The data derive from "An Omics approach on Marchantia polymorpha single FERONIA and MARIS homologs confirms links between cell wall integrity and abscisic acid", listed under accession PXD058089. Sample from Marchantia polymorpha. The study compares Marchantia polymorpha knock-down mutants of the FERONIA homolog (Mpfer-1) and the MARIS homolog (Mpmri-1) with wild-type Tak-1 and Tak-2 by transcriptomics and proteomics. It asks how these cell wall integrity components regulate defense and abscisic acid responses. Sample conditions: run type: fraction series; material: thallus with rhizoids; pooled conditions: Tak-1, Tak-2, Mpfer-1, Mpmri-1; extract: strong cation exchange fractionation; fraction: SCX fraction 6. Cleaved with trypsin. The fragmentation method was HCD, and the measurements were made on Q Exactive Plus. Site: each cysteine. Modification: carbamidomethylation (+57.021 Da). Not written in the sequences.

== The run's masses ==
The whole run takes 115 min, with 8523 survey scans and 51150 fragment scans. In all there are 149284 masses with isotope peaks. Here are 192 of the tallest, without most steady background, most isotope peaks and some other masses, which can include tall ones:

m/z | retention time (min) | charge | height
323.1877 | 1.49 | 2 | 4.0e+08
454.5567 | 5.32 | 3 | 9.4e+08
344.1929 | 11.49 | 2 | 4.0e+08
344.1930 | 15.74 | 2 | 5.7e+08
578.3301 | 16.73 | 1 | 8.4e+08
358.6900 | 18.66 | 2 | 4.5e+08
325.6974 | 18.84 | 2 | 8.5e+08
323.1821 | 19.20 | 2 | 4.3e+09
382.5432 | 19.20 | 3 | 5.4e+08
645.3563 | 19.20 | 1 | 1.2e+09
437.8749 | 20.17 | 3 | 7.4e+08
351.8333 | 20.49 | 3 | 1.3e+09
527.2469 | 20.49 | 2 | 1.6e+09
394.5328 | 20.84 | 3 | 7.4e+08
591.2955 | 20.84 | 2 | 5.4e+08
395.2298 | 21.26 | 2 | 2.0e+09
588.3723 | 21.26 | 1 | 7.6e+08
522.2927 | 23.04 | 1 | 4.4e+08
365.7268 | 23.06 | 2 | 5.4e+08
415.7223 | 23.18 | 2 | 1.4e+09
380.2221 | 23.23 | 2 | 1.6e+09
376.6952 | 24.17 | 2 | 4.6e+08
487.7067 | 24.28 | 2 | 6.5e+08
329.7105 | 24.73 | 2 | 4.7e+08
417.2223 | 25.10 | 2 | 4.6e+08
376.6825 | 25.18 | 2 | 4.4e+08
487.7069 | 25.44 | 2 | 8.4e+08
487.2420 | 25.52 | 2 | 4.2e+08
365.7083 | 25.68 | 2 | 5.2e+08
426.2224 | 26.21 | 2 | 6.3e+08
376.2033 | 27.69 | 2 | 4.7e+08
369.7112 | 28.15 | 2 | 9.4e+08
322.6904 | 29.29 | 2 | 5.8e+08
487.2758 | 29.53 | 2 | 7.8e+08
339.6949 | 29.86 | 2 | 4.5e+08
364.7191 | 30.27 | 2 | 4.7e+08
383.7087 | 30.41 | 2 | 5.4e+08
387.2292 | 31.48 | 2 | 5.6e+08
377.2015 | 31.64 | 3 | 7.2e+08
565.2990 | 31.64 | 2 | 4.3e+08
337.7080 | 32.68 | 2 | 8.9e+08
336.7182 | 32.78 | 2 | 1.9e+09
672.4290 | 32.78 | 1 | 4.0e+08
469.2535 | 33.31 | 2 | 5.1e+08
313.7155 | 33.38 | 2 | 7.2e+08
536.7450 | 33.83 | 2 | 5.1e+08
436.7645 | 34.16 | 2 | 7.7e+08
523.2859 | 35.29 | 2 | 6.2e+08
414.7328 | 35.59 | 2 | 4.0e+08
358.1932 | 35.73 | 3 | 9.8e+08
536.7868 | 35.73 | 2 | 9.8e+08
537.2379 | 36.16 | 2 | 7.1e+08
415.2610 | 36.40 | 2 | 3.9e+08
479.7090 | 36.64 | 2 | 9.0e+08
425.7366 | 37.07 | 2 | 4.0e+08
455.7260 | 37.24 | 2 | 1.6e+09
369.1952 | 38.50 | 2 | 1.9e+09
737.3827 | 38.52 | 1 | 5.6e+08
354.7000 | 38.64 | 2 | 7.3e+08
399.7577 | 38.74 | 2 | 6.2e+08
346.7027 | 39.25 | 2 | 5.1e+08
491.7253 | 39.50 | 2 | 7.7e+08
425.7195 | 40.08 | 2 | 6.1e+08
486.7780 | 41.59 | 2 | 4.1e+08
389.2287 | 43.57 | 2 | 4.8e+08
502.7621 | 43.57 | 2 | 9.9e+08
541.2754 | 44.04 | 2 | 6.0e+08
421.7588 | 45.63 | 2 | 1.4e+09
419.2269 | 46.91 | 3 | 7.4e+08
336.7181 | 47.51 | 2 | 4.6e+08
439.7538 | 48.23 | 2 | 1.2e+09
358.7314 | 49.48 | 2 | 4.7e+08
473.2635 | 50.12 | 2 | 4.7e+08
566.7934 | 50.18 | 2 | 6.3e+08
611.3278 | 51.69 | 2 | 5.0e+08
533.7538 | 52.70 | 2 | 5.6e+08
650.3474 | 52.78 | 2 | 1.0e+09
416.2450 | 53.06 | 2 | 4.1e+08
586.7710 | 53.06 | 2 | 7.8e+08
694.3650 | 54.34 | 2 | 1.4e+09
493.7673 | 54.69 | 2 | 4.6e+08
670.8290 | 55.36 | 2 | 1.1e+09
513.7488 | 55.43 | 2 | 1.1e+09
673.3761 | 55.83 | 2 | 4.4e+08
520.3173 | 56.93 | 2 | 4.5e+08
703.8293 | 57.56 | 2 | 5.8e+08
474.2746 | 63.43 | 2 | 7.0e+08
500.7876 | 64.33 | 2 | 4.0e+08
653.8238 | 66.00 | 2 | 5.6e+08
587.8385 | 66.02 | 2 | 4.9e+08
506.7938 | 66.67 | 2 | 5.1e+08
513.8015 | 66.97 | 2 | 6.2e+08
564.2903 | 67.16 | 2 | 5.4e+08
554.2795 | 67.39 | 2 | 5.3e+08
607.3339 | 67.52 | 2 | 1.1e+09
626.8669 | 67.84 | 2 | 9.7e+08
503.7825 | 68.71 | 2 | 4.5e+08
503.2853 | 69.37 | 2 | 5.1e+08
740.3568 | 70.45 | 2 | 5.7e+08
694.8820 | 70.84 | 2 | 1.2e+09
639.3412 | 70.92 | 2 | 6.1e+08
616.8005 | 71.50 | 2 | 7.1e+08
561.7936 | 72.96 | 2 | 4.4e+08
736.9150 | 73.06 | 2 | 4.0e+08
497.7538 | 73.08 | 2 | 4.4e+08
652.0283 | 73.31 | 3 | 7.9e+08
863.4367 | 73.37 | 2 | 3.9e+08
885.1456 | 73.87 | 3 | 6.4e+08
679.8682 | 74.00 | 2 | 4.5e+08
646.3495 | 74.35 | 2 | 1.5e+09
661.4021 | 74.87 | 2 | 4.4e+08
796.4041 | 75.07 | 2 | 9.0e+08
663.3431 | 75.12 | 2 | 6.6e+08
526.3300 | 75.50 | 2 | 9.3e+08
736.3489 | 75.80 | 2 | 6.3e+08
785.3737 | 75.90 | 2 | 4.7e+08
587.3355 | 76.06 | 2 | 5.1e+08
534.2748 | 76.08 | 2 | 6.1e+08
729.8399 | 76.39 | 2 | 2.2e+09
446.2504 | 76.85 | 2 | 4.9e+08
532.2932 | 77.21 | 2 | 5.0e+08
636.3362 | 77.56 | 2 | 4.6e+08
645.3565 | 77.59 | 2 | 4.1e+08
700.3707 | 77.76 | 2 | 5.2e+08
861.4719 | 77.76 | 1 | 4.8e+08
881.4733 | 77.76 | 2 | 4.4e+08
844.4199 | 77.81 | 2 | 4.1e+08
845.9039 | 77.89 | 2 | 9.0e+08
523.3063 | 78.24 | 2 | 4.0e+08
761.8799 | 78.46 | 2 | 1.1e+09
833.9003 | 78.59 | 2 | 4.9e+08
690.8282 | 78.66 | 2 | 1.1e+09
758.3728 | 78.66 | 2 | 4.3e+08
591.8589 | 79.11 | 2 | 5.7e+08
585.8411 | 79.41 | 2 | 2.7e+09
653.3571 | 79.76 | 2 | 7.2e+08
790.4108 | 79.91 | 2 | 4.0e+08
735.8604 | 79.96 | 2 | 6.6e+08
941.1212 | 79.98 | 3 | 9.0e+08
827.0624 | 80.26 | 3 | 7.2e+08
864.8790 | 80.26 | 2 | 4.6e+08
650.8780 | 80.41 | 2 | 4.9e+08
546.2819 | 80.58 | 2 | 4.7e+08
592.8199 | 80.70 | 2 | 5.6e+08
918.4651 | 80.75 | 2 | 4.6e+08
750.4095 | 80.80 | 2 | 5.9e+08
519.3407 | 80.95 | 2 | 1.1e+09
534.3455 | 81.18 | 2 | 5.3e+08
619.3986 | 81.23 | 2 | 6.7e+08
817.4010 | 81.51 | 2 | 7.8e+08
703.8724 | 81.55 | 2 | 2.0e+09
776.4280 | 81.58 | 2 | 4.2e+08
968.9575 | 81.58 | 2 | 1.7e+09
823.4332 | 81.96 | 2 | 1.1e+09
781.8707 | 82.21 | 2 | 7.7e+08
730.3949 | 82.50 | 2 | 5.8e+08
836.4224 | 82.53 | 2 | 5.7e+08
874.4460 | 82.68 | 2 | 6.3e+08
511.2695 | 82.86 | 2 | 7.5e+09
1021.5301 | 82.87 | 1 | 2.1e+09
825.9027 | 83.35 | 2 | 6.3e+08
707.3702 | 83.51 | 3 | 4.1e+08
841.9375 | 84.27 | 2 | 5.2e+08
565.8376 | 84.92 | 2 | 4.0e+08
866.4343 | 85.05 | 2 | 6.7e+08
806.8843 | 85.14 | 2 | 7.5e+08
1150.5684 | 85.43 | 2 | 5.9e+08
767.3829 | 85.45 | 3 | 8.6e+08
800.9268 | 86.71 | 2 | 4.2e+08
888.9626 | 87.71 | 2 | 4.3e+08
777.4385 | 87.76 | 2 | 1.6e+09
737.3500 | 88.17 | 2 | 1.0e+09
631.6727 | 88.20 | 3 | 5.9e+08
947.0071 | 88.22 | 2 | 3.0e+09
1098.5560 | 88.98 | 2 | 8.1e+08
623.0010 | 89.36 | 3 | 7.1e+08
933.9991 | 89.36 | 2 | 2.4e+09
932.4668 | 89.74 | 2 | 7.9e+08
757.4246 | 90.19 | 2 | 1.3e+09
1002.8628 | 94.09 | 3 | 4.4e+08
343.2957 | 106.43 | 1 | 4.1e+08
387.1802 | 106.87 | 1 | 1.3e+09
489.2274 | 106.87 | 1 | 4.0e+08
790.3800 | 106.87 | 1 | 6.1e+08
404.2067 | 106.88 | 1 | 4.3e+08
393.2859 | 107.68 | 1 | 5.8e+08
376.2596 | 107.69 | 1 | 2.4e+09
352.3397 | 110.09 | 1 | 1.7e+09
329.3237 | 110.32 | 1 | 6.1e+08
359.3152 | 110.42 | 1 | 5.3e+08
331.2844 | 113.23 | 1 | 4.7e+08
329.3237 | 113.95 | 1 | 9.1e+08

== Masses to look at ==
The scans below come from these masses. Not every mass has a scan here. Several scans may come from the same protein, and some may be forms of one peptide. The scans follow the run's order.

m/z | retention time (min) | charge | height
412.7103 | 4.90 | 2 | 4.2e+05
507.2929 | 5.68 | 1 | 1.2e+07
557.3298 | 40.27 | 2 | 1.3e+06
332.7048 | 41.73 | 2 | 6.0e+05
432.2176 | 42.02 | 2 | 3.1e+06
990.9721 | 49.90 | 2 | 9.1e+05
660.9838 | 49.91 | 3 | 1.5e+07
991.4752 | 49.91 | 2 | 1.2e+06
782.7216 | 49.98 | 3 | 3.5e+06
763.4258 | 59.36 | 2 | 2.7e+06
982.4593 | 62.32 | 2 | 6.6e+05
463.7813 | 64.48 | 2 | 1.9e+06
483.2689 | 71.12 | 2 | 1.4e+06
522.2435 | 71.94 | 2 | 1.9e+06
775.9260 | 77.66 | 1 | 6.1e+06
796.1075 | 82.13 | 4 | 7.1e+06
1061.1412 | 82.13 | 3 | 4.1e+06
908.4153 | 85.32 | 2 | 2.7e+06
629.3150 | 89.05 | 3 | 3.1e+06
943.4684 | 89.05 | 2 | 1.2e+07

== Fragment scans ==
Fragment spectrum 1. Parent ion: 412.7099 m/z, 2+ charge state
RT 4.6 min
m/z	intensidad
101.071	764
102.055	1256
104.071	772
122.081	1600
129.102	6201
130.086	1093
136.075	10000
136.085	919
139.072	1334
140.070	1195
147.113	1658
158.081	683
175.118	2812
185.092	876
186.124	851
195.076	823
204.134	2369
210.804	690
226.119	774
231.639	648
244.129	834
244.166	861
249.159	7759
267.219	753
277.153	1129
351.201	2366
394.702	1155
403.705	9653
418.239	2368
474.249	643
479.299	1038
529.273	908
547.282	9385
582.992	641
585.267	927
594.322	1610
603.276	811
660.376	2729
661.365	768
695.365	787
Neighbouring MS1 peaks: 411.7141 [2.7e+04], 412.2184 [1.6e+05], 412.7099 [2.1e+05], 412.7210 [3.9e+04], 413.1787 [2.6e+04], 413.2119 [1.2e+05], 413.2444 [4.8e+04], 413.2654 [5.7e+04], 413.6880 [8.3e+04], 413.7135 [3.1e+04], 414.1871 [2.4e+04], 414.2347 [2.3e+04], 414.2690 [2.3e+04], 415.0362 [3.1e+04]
Proposed sequence: ETDKFGK
Reliability: 0.99
Source protein: SEC7 domain-containing protein (AXG93_2637s1050, A0A176VEI4)
Matched peaks: parent-H2O++ (403.705), y1-H2O (129.102), y2 (204.134), y3 (351.201), y1 (147.113), y5 (594.322), a1 (102.055), y1-NH3 (130.086), y4 (479.299), y2-H2O (186.124), b5-H2O (603.276), y6 (695.365), y4-NH3++ (231.639)

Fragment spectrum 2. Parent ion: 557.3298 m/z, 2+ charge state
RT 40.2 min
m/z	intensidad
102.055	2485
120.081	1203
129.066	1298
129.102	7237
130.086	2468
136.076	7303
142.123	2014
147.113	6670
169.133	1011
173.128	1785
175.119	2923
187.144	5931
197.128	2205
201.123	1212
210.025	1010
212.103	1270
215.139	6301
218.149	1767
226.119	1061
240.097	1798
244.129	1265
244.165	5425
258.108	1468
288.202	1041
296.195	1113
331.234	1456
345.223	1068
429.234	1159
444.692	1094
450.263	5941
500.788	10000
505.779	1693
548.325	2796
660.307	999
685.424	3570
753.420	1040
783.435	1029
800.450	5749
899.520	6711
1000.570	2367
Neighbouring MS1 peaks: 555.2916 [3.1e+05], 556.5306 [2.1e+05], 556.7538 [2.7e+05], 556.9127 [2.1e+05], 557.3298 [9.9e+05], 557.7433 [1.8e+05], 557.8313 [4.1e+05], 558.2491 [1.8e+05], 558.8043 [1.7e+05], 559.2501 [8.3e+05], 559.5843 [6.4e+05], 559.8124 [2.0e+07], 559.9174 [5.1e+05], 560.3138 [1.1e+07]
Proposed sequence: LTVDKPELAK
Reliability: 0.99
Source protein: SEC7 domain-containing protein (AXG93_2637s1050, A0A176VEI4)
Matched peaks: y9++ (500.788), y1-H2O (129.102), y8 (899.520), y1 (147.113), b2 (215.139), y8++ (450.263), a2 (187.144), y7 (800.450), y6 (685.424), parent-H2O++ (548.325), imm. E (102.055), y1-NH3 (130.086), y9 (1000.570), b2-H2O (197.128), y2 (218.149), y3 (331.234), internal DK (244.129), y2-NH3 (201.123), b4 (429.234), b3-H2O (296.195)

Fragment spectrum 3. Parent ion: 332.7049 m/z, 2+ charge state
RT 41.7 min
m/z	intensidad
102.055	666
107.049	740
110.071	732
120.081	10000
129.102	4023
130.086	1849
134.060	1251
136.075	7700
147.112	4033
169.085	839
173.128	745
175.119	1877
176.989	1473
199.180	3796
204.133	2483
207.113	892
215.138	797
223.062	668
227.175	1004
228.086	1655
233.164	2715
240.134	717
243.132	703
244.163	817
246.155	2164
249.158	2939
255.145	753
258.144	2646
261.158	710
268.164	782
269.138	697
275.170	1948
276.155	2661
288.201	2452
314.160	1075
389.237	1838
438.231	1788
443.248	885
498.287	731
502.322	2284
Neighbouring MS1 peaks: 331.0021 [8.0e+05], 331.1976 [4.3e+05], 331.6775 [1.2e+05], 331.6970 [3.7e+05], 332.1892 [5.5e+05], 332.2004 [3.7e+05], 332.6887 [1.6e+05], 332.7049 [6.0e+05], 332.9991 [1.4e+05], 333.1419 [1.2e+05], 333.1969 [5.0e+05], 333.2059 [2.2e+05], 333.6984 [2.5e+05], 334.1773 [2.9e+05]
Proposed sequence: no peptide assigned

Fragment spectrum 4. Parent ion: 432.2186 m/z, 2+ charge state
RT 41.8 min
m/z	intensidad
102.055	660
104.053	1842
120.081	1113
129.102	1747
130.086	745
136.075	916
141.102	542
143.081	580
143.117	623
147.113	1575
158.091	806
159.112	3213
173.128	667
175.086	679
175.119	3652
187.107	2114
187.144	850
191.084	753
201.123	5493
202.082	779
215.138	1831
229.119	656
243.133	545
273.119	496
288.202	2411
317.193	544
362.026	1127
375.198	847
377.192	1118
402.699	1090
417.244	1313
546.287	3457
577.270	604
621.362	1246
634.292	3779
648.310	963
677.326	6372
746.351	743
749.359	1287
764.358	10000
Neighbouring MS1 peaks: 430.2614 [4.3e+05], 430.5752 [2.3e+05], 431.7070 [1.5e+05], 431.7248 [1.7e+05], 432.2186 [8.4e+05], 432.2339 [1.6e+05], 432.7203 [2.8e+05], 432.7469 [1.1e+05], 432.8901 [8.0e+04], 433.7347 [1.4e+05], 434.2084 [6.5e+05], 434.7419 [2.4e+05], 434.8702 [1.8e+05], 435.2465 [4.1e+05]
Proposed sequence: VSMEELR
Reliability: 0.99
Source protein: SEC7 domain-containing protein (AXG93_2637s1050, A0A176VEI4)
Matched peaks: y6 (764.358), y5 (677.326), y1 (175.119), y4 (546.287), a2 (159.112), y2 (288.202), b2 (187.107), imm. M (104.053), internal EL-CO (215.138), y3 (417.244), y1-NH3 (158.091), y6-H2O (746.351), imm. E (102.055), internal EL (243.133)

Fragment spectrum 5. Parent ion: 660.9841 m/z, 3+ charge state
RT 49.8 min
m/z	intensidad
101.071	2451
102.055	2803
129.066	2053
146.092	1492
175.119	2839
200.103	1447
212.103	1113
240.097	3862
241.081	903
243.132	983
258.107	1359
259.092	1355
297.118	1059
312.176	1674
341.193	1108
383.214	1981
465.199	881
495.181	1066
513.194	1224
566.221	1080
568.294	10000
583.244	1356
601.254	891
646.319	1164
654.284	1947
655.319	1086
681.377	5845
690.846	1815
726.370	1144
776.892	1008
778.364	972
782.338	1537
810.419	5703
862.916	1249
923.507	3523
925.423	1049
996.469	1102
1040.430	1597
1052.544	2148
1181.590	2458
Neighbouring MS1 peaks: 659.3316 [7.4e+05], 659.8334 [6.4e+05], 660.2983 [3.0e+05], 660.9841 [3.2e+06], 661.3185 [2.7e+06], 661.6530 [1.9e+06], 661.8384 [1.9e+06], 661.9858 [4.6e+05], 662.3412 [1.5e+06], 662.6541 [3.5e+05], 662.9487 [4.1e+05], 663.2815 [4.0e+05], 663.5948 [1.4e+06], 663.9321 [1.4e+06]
Proposed sequence: QQGDTAAQEELEIGQAHR
Reliability: 0.99
Source protein: SEC7 domain-containing protein (AXG93_2637s1050, A0A176VEI4)
Matched peaks: y5 (568.294), y6 (681.377), y7 (810.419), b2-NH3 (240.097), y8 (923.507), y1 (175.119), imm. E (102.055), y10 (1181.590), a1 (101.071), y9 (1052.544), y3 (383.214), b7-H2O (654.284), y12++ (690.846), y2 (312.176), b10-H2O (1040.430), b8-H2O (782.338), internal AQ (200.103), internal QE (258.107), b6-H2O (583.244), internal EE (259.092), y16++ (862.916), b5-NH3 (513.194), y11-H2O++ (646.319), y13++ (726.370), y6++ (341.193), y11++ (655.319), b3-NH3 (297.118), y14++ (776.892), internal EL (243.132), internal EE-H2O (241.081), b6 (601.254)

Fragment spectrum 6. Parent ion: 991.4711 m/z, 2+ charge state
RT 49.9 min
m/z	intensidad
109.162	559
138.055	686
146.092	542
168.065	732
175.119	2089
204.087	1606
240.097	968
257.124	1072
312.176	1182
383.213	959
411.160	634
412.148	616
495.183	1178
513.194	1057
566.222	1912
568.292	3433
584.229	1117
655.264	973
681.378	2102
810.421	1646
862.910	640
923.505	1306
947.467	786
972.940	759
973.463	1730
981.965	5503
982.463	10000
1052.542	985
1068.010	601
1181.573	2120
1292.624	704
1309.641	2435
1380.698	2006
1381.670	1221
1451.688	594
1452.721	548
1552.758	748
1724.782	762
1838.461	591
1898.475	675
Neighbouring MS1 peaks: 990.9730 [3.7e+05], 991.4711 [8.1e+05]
Proposed sequence: QQGDTAAQEELEIGQAHR isolated at M+1
Reliability: 0.99
Source protein: SEC7 domain-containing protein (AXG93_2637s1050, A0A176VEI4)
Matched peaks: parent-NH3++ (982.463), parent-H2O++ (981.965), y5 (568.292), y11 (1309.641), y10 (1181.573), y6 (681.378), y1 (175.119), y12 (1380.698), y7 (810.421), y8 (923.505), y2 (312.176), b6-NH3 (584.229), b2 (257.124), b5-NH3 (513.194), y9 (1052.542), b7-NH3 (655.264), b2-NH3 (240.097), y3 (383.213), y14 (1552.758), y11-NH3 (1292.624), y16++ (862.910), b4-H2O (411.160), b4-NH3 (412.148)

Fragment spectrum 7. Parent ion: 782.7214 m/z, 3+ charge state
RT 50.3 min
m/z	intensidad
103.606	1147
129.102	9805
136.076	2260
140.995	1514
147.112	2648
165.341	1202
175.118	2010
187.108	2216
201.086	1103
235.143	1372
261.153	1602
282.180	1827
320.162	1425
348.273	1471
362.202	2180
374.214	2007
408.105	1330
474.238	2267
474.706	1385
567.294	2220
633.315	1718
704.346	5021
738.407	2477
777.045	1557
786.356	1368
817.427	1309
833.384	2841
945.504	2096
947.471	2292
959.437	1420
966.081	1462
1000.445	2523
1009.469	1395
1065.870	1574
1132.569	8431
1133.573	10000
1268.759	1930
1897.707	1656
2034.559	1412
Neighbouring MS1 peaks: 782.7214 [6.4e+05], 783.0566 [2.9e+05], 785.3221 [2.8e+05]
Proposed sequence: KAEVADGDVDKEGDVDVQITNK isolated at M+1
Reliability: 0.90
Source protein: SEC7 domain-containing protein (AXG93_2637s1050, A0A176VEI4)
Matched peaks: y1-H2O (129.102), y1 (147.112), b10 (1000.445), y3 (362.202), y2 (261.153), y18++ (959.437), b8 (786.356), y7 (817.427)

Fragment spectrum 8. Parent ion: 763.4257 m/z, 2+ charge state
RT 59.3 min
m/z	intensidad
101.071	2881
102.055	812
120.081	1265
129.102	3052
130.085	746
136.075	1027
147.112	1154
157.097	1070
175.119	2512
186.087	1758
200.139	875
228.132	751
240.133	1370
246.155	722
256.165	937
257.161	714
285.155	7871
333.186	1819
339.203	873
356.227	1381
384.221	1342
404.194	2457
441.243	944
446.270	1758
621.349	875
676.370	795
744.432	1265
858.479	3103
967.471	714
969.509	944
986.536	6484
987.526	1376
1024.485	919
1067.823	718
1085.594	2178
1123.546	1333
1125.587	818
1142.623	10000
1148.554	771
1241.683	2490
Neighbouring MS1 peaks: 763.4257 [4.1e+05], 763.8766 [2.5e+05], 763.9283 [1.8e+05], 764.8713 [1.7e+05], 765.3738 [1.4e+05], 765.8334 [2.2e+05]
Proposed sequence: VGQVGVQNGQLLSAR
Reliability: 0.99
Source protein: C-terminal of Roc (COR) domain-containing protein (Mp_3g18460, A0AAF6B275)
Matched peaks: y11 (1142.623), b3 (285.155), y9 (986.536), y8 (858.479), a2 (129.102), imm. Q (101.071), y1 (175.119), y12 (1241.683), y10 (1085.594), y3 (333.186), internal GQ (186.087), y4 (446.270), a4 (356.227), b4 (384.221), y7 (744.432), b2 (157.097), b5 (441.243), y9-NH3 (969.509), internal VGV (256.165), internal QV-CO (200.139), y12++ (621.349), y11-NH3 (1125.587), y13-H2O++ (676.370), internal QV (228.132), y2 (246.155), a3 (257.161)

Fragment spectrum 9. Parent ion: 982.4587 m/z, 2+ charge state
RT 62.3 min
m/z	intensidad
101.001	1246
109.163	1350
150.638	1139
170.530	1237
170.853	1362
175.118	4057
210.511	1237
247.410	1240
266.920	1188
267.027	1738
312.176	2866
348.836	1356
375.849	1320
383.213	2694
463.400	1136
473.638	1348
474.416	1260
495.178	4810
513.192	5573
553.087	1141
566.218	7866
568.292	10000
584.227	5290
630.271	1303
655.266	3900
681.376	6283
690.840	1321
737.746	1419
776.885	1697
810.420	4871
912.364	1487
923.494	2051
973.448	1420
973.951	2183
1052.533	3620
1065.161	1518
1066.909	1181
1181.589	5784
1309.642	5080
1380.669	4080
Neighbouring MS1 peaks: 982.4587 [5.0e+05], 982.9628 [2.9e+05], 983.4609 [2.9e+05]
Compared with scan 5, this peptide measures about 17.03 Da lighter. Recurring here: that scan's y5, y6, y7, y8, y9, y10, y12++ and y14++. Shifted by that mass: that scan's b6 to 584.227.
Proposed sequence: (pyro)-QQGDTAAQEELEIGQAHR
Reliability: 0.99
Source protein: SEC7 domain-containing protein (AXG93_2637s1050, A0A176VEI4)
Matched peaks: y5 (568.292), b6-H2O (566.218), y6 (681.376), y10 (1181.589), b5 (513.192), b6 (584.227), y11 (1309.642), y7 (810.420), b5-H2O (495.178), y12 (1380.669), y1 (175.118), b7 (655.266), y9 (1052.533), y2 (312.176), y3 (383.213), parent-NH3++ (973.951), y8 (923.494), y14++ (776.885), b9 (912.364), parent-H2O++ (973.448), y12++ (690.840)

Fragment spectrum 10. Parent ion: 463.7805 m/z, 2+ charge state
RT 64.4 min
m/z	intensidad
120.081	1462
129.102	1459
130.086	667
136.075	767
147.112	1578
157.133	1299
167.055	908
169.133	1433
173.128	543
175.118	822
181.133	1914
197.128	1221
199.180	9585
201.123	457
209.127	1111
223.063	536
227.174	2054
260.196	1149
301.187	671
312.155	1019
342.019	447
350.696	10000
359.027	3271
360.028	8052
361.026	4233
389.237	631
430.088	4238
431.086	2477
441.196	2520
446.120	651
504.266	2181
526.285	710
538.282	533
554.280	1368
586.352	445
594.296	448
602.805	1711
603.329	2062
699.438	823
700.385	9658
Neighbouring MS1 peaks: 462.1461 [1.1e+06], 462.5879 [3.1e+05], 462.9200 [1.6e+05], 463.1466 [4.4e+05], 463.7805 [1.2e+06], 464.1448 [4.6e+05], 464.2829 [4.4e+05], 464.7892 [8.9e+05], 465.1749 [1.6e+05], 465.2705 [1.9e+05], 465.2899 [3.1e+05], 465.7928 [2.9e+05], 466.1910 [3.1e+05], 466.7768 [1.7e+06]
Proposed sequence: LIPVDELK
Reliability: 0.98
Source protein: C-terminal of Roc (COR) domain-containing protein (Mp_3g18460, A0AAF6B275)
Matched peaks: y6++ (350.696), y6 (700.385), a2 (199.180), internal PVDE (441.196), y4 (504.266), y5 (603.329), b2 (227.174), y1 (147.112), y1-H2O (129.102), internal PV-CO (169.133), internal PVDEL (554.280), internal PV (197.128), y2 (260.196), internal PVD (312.155), y1-NH3 (130.086), y3 (389.237)

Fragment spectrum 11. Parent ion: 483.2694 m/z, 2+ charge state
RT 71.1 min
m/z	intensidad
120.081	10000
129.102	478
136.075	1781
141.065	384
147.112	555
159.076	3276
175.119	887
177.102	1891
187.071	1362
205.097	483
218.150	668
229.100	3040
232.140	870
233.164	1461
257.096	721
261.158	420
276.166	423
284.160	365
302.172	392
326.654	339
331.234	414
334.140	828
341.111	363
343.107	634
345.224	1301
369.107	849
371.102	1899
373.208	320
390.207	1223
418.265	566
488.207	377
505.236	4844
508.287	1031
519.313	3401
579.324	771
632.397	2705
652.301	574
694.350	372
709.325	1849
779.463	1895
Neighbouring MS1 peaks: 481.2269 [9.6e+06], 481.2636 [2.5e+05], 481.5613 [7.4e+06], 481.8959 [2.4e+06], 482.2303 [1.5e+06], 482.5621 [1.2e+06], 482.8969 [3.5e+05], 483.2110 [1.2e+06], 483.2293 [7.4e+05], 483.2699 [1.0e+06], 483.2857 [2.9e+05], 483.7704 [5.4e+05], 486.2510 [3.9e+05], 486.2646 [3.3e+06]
Proposed sequence: DAFITSLAK
Reliability: 0.99
Source protein: SEC7 domain-containing protein (AXG93_2637s1050, A0A176VEI4)
Matched peaks: imm. F (120.081), y5 (519.313), a2 (159.076), y6 (632.397), y7 (779.463), internal FI-CO (233.164), b2 (187.071), b3 (334.140), y2 (218.150), y4 (418.265), y1 (147.112), y1-H2O (129.102), internal FI (261.158), y3 (331.234), internal ITS (302.172), internal ITS-H2O (284.160), internal TSLA (373.208)

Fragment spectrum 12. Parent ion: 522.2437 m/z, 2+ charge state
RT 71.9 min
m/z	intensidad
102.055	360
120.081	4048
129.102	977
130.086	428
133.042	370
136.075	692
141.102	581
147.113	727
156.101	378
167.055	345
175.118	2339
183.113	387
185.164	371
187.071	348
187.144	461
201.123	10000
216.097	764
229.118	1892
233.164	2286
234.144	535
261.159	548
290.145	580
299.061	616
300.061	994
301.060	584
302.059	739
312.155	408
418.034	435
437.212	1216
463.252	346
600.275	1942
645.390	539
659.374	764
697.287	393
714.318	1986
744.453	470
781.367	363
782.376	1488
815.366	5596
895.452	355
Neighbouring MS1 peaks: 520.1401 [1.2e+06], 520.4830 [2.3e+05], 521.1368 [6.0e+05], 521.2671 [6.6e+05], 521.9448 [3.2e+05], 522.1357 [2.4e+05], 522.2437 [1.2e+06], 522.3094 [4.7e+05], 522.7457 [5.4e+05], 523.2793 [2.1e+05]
Proposed sequence: DITNYFDR
Reliability: 0.99
Source protein: C-terminal of Roc (COR) domain-containing protein (Mp_3g18460, A0AAF6B275)
Matched peaks: a2 (201.123), y6 (815.366), imm. F (120.081), y1 (175.118), y5 (714.318), y4 (600.275), b2 (229.118), y3 (437.212), internal TN (216.097), imm. Y (136.075), y2 (290.145), b3-H2O (312.155), y5-NH3 (697.287)

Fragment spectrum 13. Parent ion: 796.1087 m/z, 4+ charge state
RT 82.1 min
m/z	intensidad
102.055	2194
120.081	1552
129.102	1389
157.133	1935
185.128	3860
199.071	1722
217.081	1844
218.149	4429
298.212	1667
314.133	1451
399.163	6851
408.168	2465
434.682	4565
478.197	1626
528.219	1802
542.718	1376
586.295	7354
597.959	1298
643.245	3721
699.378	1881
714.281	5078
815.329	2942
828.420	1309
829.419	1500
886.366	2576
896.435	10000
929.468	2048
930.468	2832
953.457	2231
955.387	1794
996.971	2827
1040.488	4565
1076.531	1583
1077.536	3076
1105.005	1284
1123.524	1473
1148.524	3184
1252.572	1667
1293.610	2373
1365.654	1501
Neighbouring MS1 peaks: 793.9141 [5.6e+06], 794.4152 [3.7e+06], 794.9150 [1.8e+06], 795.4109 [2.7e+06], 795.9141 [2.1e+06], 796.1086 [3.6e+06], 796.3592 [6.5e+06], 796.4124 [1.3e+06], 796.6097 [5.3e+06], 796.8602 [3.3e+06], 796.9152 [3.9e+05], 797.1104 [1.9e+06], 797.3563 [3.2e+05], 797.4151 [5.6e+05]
Proposed sequence: HDGAFDATASESSNPTDILESTDKDMLDAK
Reliability: 0.90
Source protein: SEC7 domain-containing protein (AXG93_2637s1050, A0A176VEI4)
Matched peaks: y16++ (896.435), b8-H2O++ (399.163), b7 (714.281), b9-H2O++ (434.682), y19++ (1040.488), y2 (218.149), b6 (643.245), y21++ (1148.524), b8 (815.329), y18++ (996.971), b9 (886.366), b8++ (408.168), y17++ (953.457), imm. E (102.055), internal SE (217.081), b5 (528.219), b10-H2O (955.387), internal SE-H2O (199.071), y11 (1252.572), b10-H2O++ (478.197), imm. F (120.081), y12 (1365.654), y10 (1123.524), internal PTD (314.133), y1-H2O (129.102), b11-H2O++ (542.718), y16+++ (597.959), y20++ (1105.005)

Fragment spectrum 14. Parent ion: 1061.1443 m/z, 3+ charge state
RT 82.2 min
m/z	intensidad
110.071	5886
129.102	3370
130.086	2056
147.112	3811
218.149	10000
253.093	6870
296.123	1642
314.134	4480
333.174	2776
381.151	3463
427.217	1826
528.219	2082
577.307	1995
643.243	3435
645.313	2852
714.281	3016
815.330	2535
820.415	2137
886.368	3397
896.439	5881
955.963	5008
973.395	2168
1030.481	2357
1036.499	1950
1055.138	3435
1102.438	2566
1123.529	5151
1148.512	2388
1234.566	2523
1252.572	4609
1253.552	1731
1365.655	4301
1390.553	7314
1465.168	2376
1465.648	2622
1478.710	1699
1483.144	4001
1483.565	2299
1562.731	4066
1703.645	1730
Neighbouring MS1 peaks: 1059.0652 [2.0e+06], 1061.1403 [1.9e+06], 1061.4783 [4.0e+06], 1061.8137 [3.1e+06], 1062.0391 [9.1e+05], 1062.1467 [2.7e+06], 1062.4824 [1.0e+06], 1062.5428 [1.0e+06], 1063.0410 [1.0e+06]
The same neutral mass as scan 13, in a different charge state and at about the same time. Shared peaks include that scan's b8, b9, y2, y10, y11, y12, y16++ and y21++.
Proposed sequence: HDGAFDATASESSNPTDILESTDKDMLDAK
Reliability: 0.99
Source protein: SEC7 domain-containing protein (AXG93_2637s1050, A0A176VEI4)
Matched peaks: y2 (218.149), b14 (1390.553), b2 (253.093), imm. H (110.071), y16++ (896.439), y10 (1123.529), y11 (1252.572), internal PTD (314.134), y12 (1365.655), y1 (147.112), b4 (381.151), b6 (643.243), parent-H2O+++ (1055.138), b9 (886.368), y1-H2O (129.102), b7 (714.281), y3 (333.174), b11 (1102.438), b8 (815.330), y23++ (1234.566), y21++ (1148.512), y28++ (1465.168), b10 (973.395), y7 (820.415), b5 (528.219), y1-NH3 (130.086), y5 (577.307), y9 (1036.499), internal PTDI (427.217), internal PTD-H2O (296.123)

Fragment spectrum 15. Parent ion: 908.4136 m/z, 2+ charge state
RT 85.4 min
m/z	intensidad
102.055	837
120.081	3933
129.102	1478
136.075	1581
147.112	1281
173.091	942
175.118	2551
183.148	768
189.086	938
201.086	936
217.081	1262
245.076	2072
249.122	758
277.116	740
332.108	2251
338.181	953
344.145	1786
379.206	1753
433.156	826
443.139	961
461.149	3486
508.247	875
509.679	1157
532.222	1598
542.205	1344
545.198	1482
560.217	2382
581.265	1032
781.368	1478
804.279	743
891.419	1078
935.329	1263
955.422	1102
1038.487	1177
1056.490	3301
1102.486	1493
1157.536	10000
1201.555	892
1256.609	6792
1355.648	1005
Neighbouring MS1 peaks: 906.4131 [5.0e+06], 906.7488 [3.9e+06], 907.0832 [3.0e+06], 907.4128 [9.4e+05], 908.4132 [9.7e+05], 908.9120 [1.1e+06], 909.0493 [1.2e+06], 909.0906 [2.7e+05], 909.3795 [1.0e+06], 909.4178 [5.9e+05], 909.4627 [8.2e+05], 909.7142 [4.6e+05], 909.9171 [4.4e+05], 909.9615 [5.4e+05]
Proposed sequence: SEDEVVTFQCLEGFR
Reliability: 0.99
Source protein: SEC7 domain-containing protein (AXG93_2637s1050, A0A176VEI4)
Matched peaks: y9 (1157.536), y10 (1256.609), imm. F (120.081), b4 (461.149), y8 (1056.490), y1 (175.118), b5 (560.217), b3 (332.108), internal ED (245.076), internal DEV (344.145), y3 (379.206), a5 (532.222), y6 (781.368), b5-H2O (542.205), b2 (217.081), y8-H2O (1038.487), y7-H2O (891.419), b4-H2O (443.139), a2 (189.086), y4 (508.247), imm. E (102.055), a4 (433.156), internal TF (249.122)

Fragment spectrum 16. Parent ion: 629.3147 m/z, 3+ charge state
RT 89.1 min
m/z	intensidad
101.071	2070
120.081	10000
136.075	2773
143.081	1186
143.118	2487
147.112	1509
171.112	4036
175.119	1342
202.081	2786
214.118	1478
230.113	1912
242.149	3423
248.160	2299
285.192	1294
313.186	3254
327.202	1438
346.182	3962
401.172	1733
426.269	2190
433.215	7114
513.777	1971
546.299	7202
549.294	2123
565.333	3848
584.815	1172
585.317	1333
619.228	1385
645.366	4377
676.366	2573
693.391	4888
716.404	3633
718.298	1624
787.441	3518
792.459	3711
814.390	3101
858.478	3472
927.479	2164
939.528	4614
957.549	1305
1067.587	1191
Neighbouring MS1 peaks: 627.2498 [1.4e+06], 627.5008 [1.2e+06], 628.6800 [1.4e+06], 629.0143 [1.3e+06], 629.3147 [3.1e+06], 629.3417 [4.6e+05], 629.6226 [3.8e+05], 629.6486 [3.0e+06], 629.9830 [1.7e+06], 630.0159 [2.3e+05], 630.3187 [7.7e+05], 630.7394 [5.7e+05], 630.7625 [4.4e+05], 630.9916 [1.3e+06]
Proposed sequence: SNSDTNVTQFVQGFITK
Reliability: 0.99
Source protein: SEC7 domain-containing protein (AXG93_2637s1050, A0A176VEI4)
Matched peaks: imm. F (120.081), y6 (693.391), y8 (939.528), y5 (565.333), y7 (792.459), b2 (202.081), y6-NH3 (676.366), y2 (248.160), imm. Q (101.071), b7 (718.298), y1 (147.112), b6 (619.228), y10++ 13C (585.317), y9 (1067.587), y10++ (584.815)
Likely co-fragmented peptide: VAAAIADSDIVAAAVLSGNR (3+), giving b2 (171.112), y1 (175.119), b3 (242.149), b4 (313.186), y3 (346.182), b5 (426.269), y4 (433.215), y5 (546.299), y6 (645.366), y7 (716.404), y8 (787.441), b9 (814.390), y9 (858.478), b10 (927.479), y10 (957.549)

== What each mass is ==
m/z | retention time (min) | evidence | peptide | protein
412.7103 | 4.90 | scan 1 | ETDKFGK | SEC7 domain-containing protein (A0A176VEI4)
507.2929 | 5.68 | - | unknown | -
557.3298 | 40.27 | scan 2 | LTVDKPELAK | SEC7 domain-containing protein (A0A176VEI4)
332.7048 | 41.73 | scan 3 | unknown | -
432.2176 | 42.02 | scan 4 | VSMEELR | SEC7 domain-containing protein (A0A176VEI4)
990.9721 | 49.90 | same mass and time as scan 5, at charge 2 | QQGDTAAQEELEIGQAHR | SEC7 domain-containing protein (A0A176VEI4)
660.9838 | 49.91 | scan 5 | QQGDTAAQEELEIGQAHR | SEC7 domain-containing protein (A0A176VEI4)
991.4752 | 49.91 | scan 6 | QQGDTAAQEELEIGQAHR isolated at M+1 | SEC7 domain-containing protein (A0A176VEI4)
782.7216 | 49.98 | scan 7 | KAEVADGDVDKEGDVDVQITNK isolated at M+1 | SEC7 domain-containing protein (A0A176VEI4)
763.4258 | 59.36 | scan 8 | VGQVGVQNGQLLSAR | C-terminal of Roc (COR) domain-containing protein (A0AAF6B275)
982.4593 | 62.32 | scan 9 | (pyro)-QQGDTAAQEELEIGQAHR | SEC7 domain-containing protein (A0A176VEI4)
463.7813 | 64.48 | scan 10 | LIPVDELK | C-terminal of Roc (COR) domain-containing protein (A0AAF6B275)
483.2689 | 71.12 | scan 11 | DAFITSLAK | SEC7 domain-containing protein (A0A176VEI4)
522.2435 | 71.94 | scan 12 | DITNYFDR | C-terminal of Roc (COR) domain-containing protein (A0AAF6B275)
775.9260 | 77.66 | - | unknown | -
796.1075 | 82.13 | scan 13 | HDGAFDATASESSNPTDILESTDKDMLDAK | SEC7 domain-containing protein (A0A176VEI4)
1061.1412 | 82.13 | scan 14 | HDGAFDATASESSNPTDILESTDKDMLDAK | SEC7 domain-containing protein (A0A176VEI4)
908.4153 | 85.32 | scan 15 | SEDEVVTFQCLEGFR | SEC7 domain-containing protein (A0A176VEI4)
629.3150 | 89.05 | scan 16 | SNSDTNVTQFVQGFITK | SEC7 domain-containing protein (A0A176VEI4)
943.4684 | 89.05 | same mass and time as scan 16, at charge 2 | SNSDTNVTQFVQGFITK | SEC7 domain-containing protein (A0A176VEI4)

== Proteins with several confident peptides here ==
- Scans 1, 2, 4, 5, 6, 7, 9, 11, 13, 14, 15 and 16: 9 peptides of SEC7 domain-containing protein (AXG93_2637s1050, A0A176VEI4). These scans cover residues 409-425, 445-474, 489-510, 1060-1074, 1090-1098, 1264-1270, 1480-1486, 1712-1729 and 1826-1835 of its 1955 residues.
- Scans 8, 10 and 12: 3 peptides of C-terminal of Roc (COR) domain-containing protein (Mp_3g18460, A0AAF6B275). These scans cover residues 953-960, 976-990 and 1309-1316 of its 1325 residues.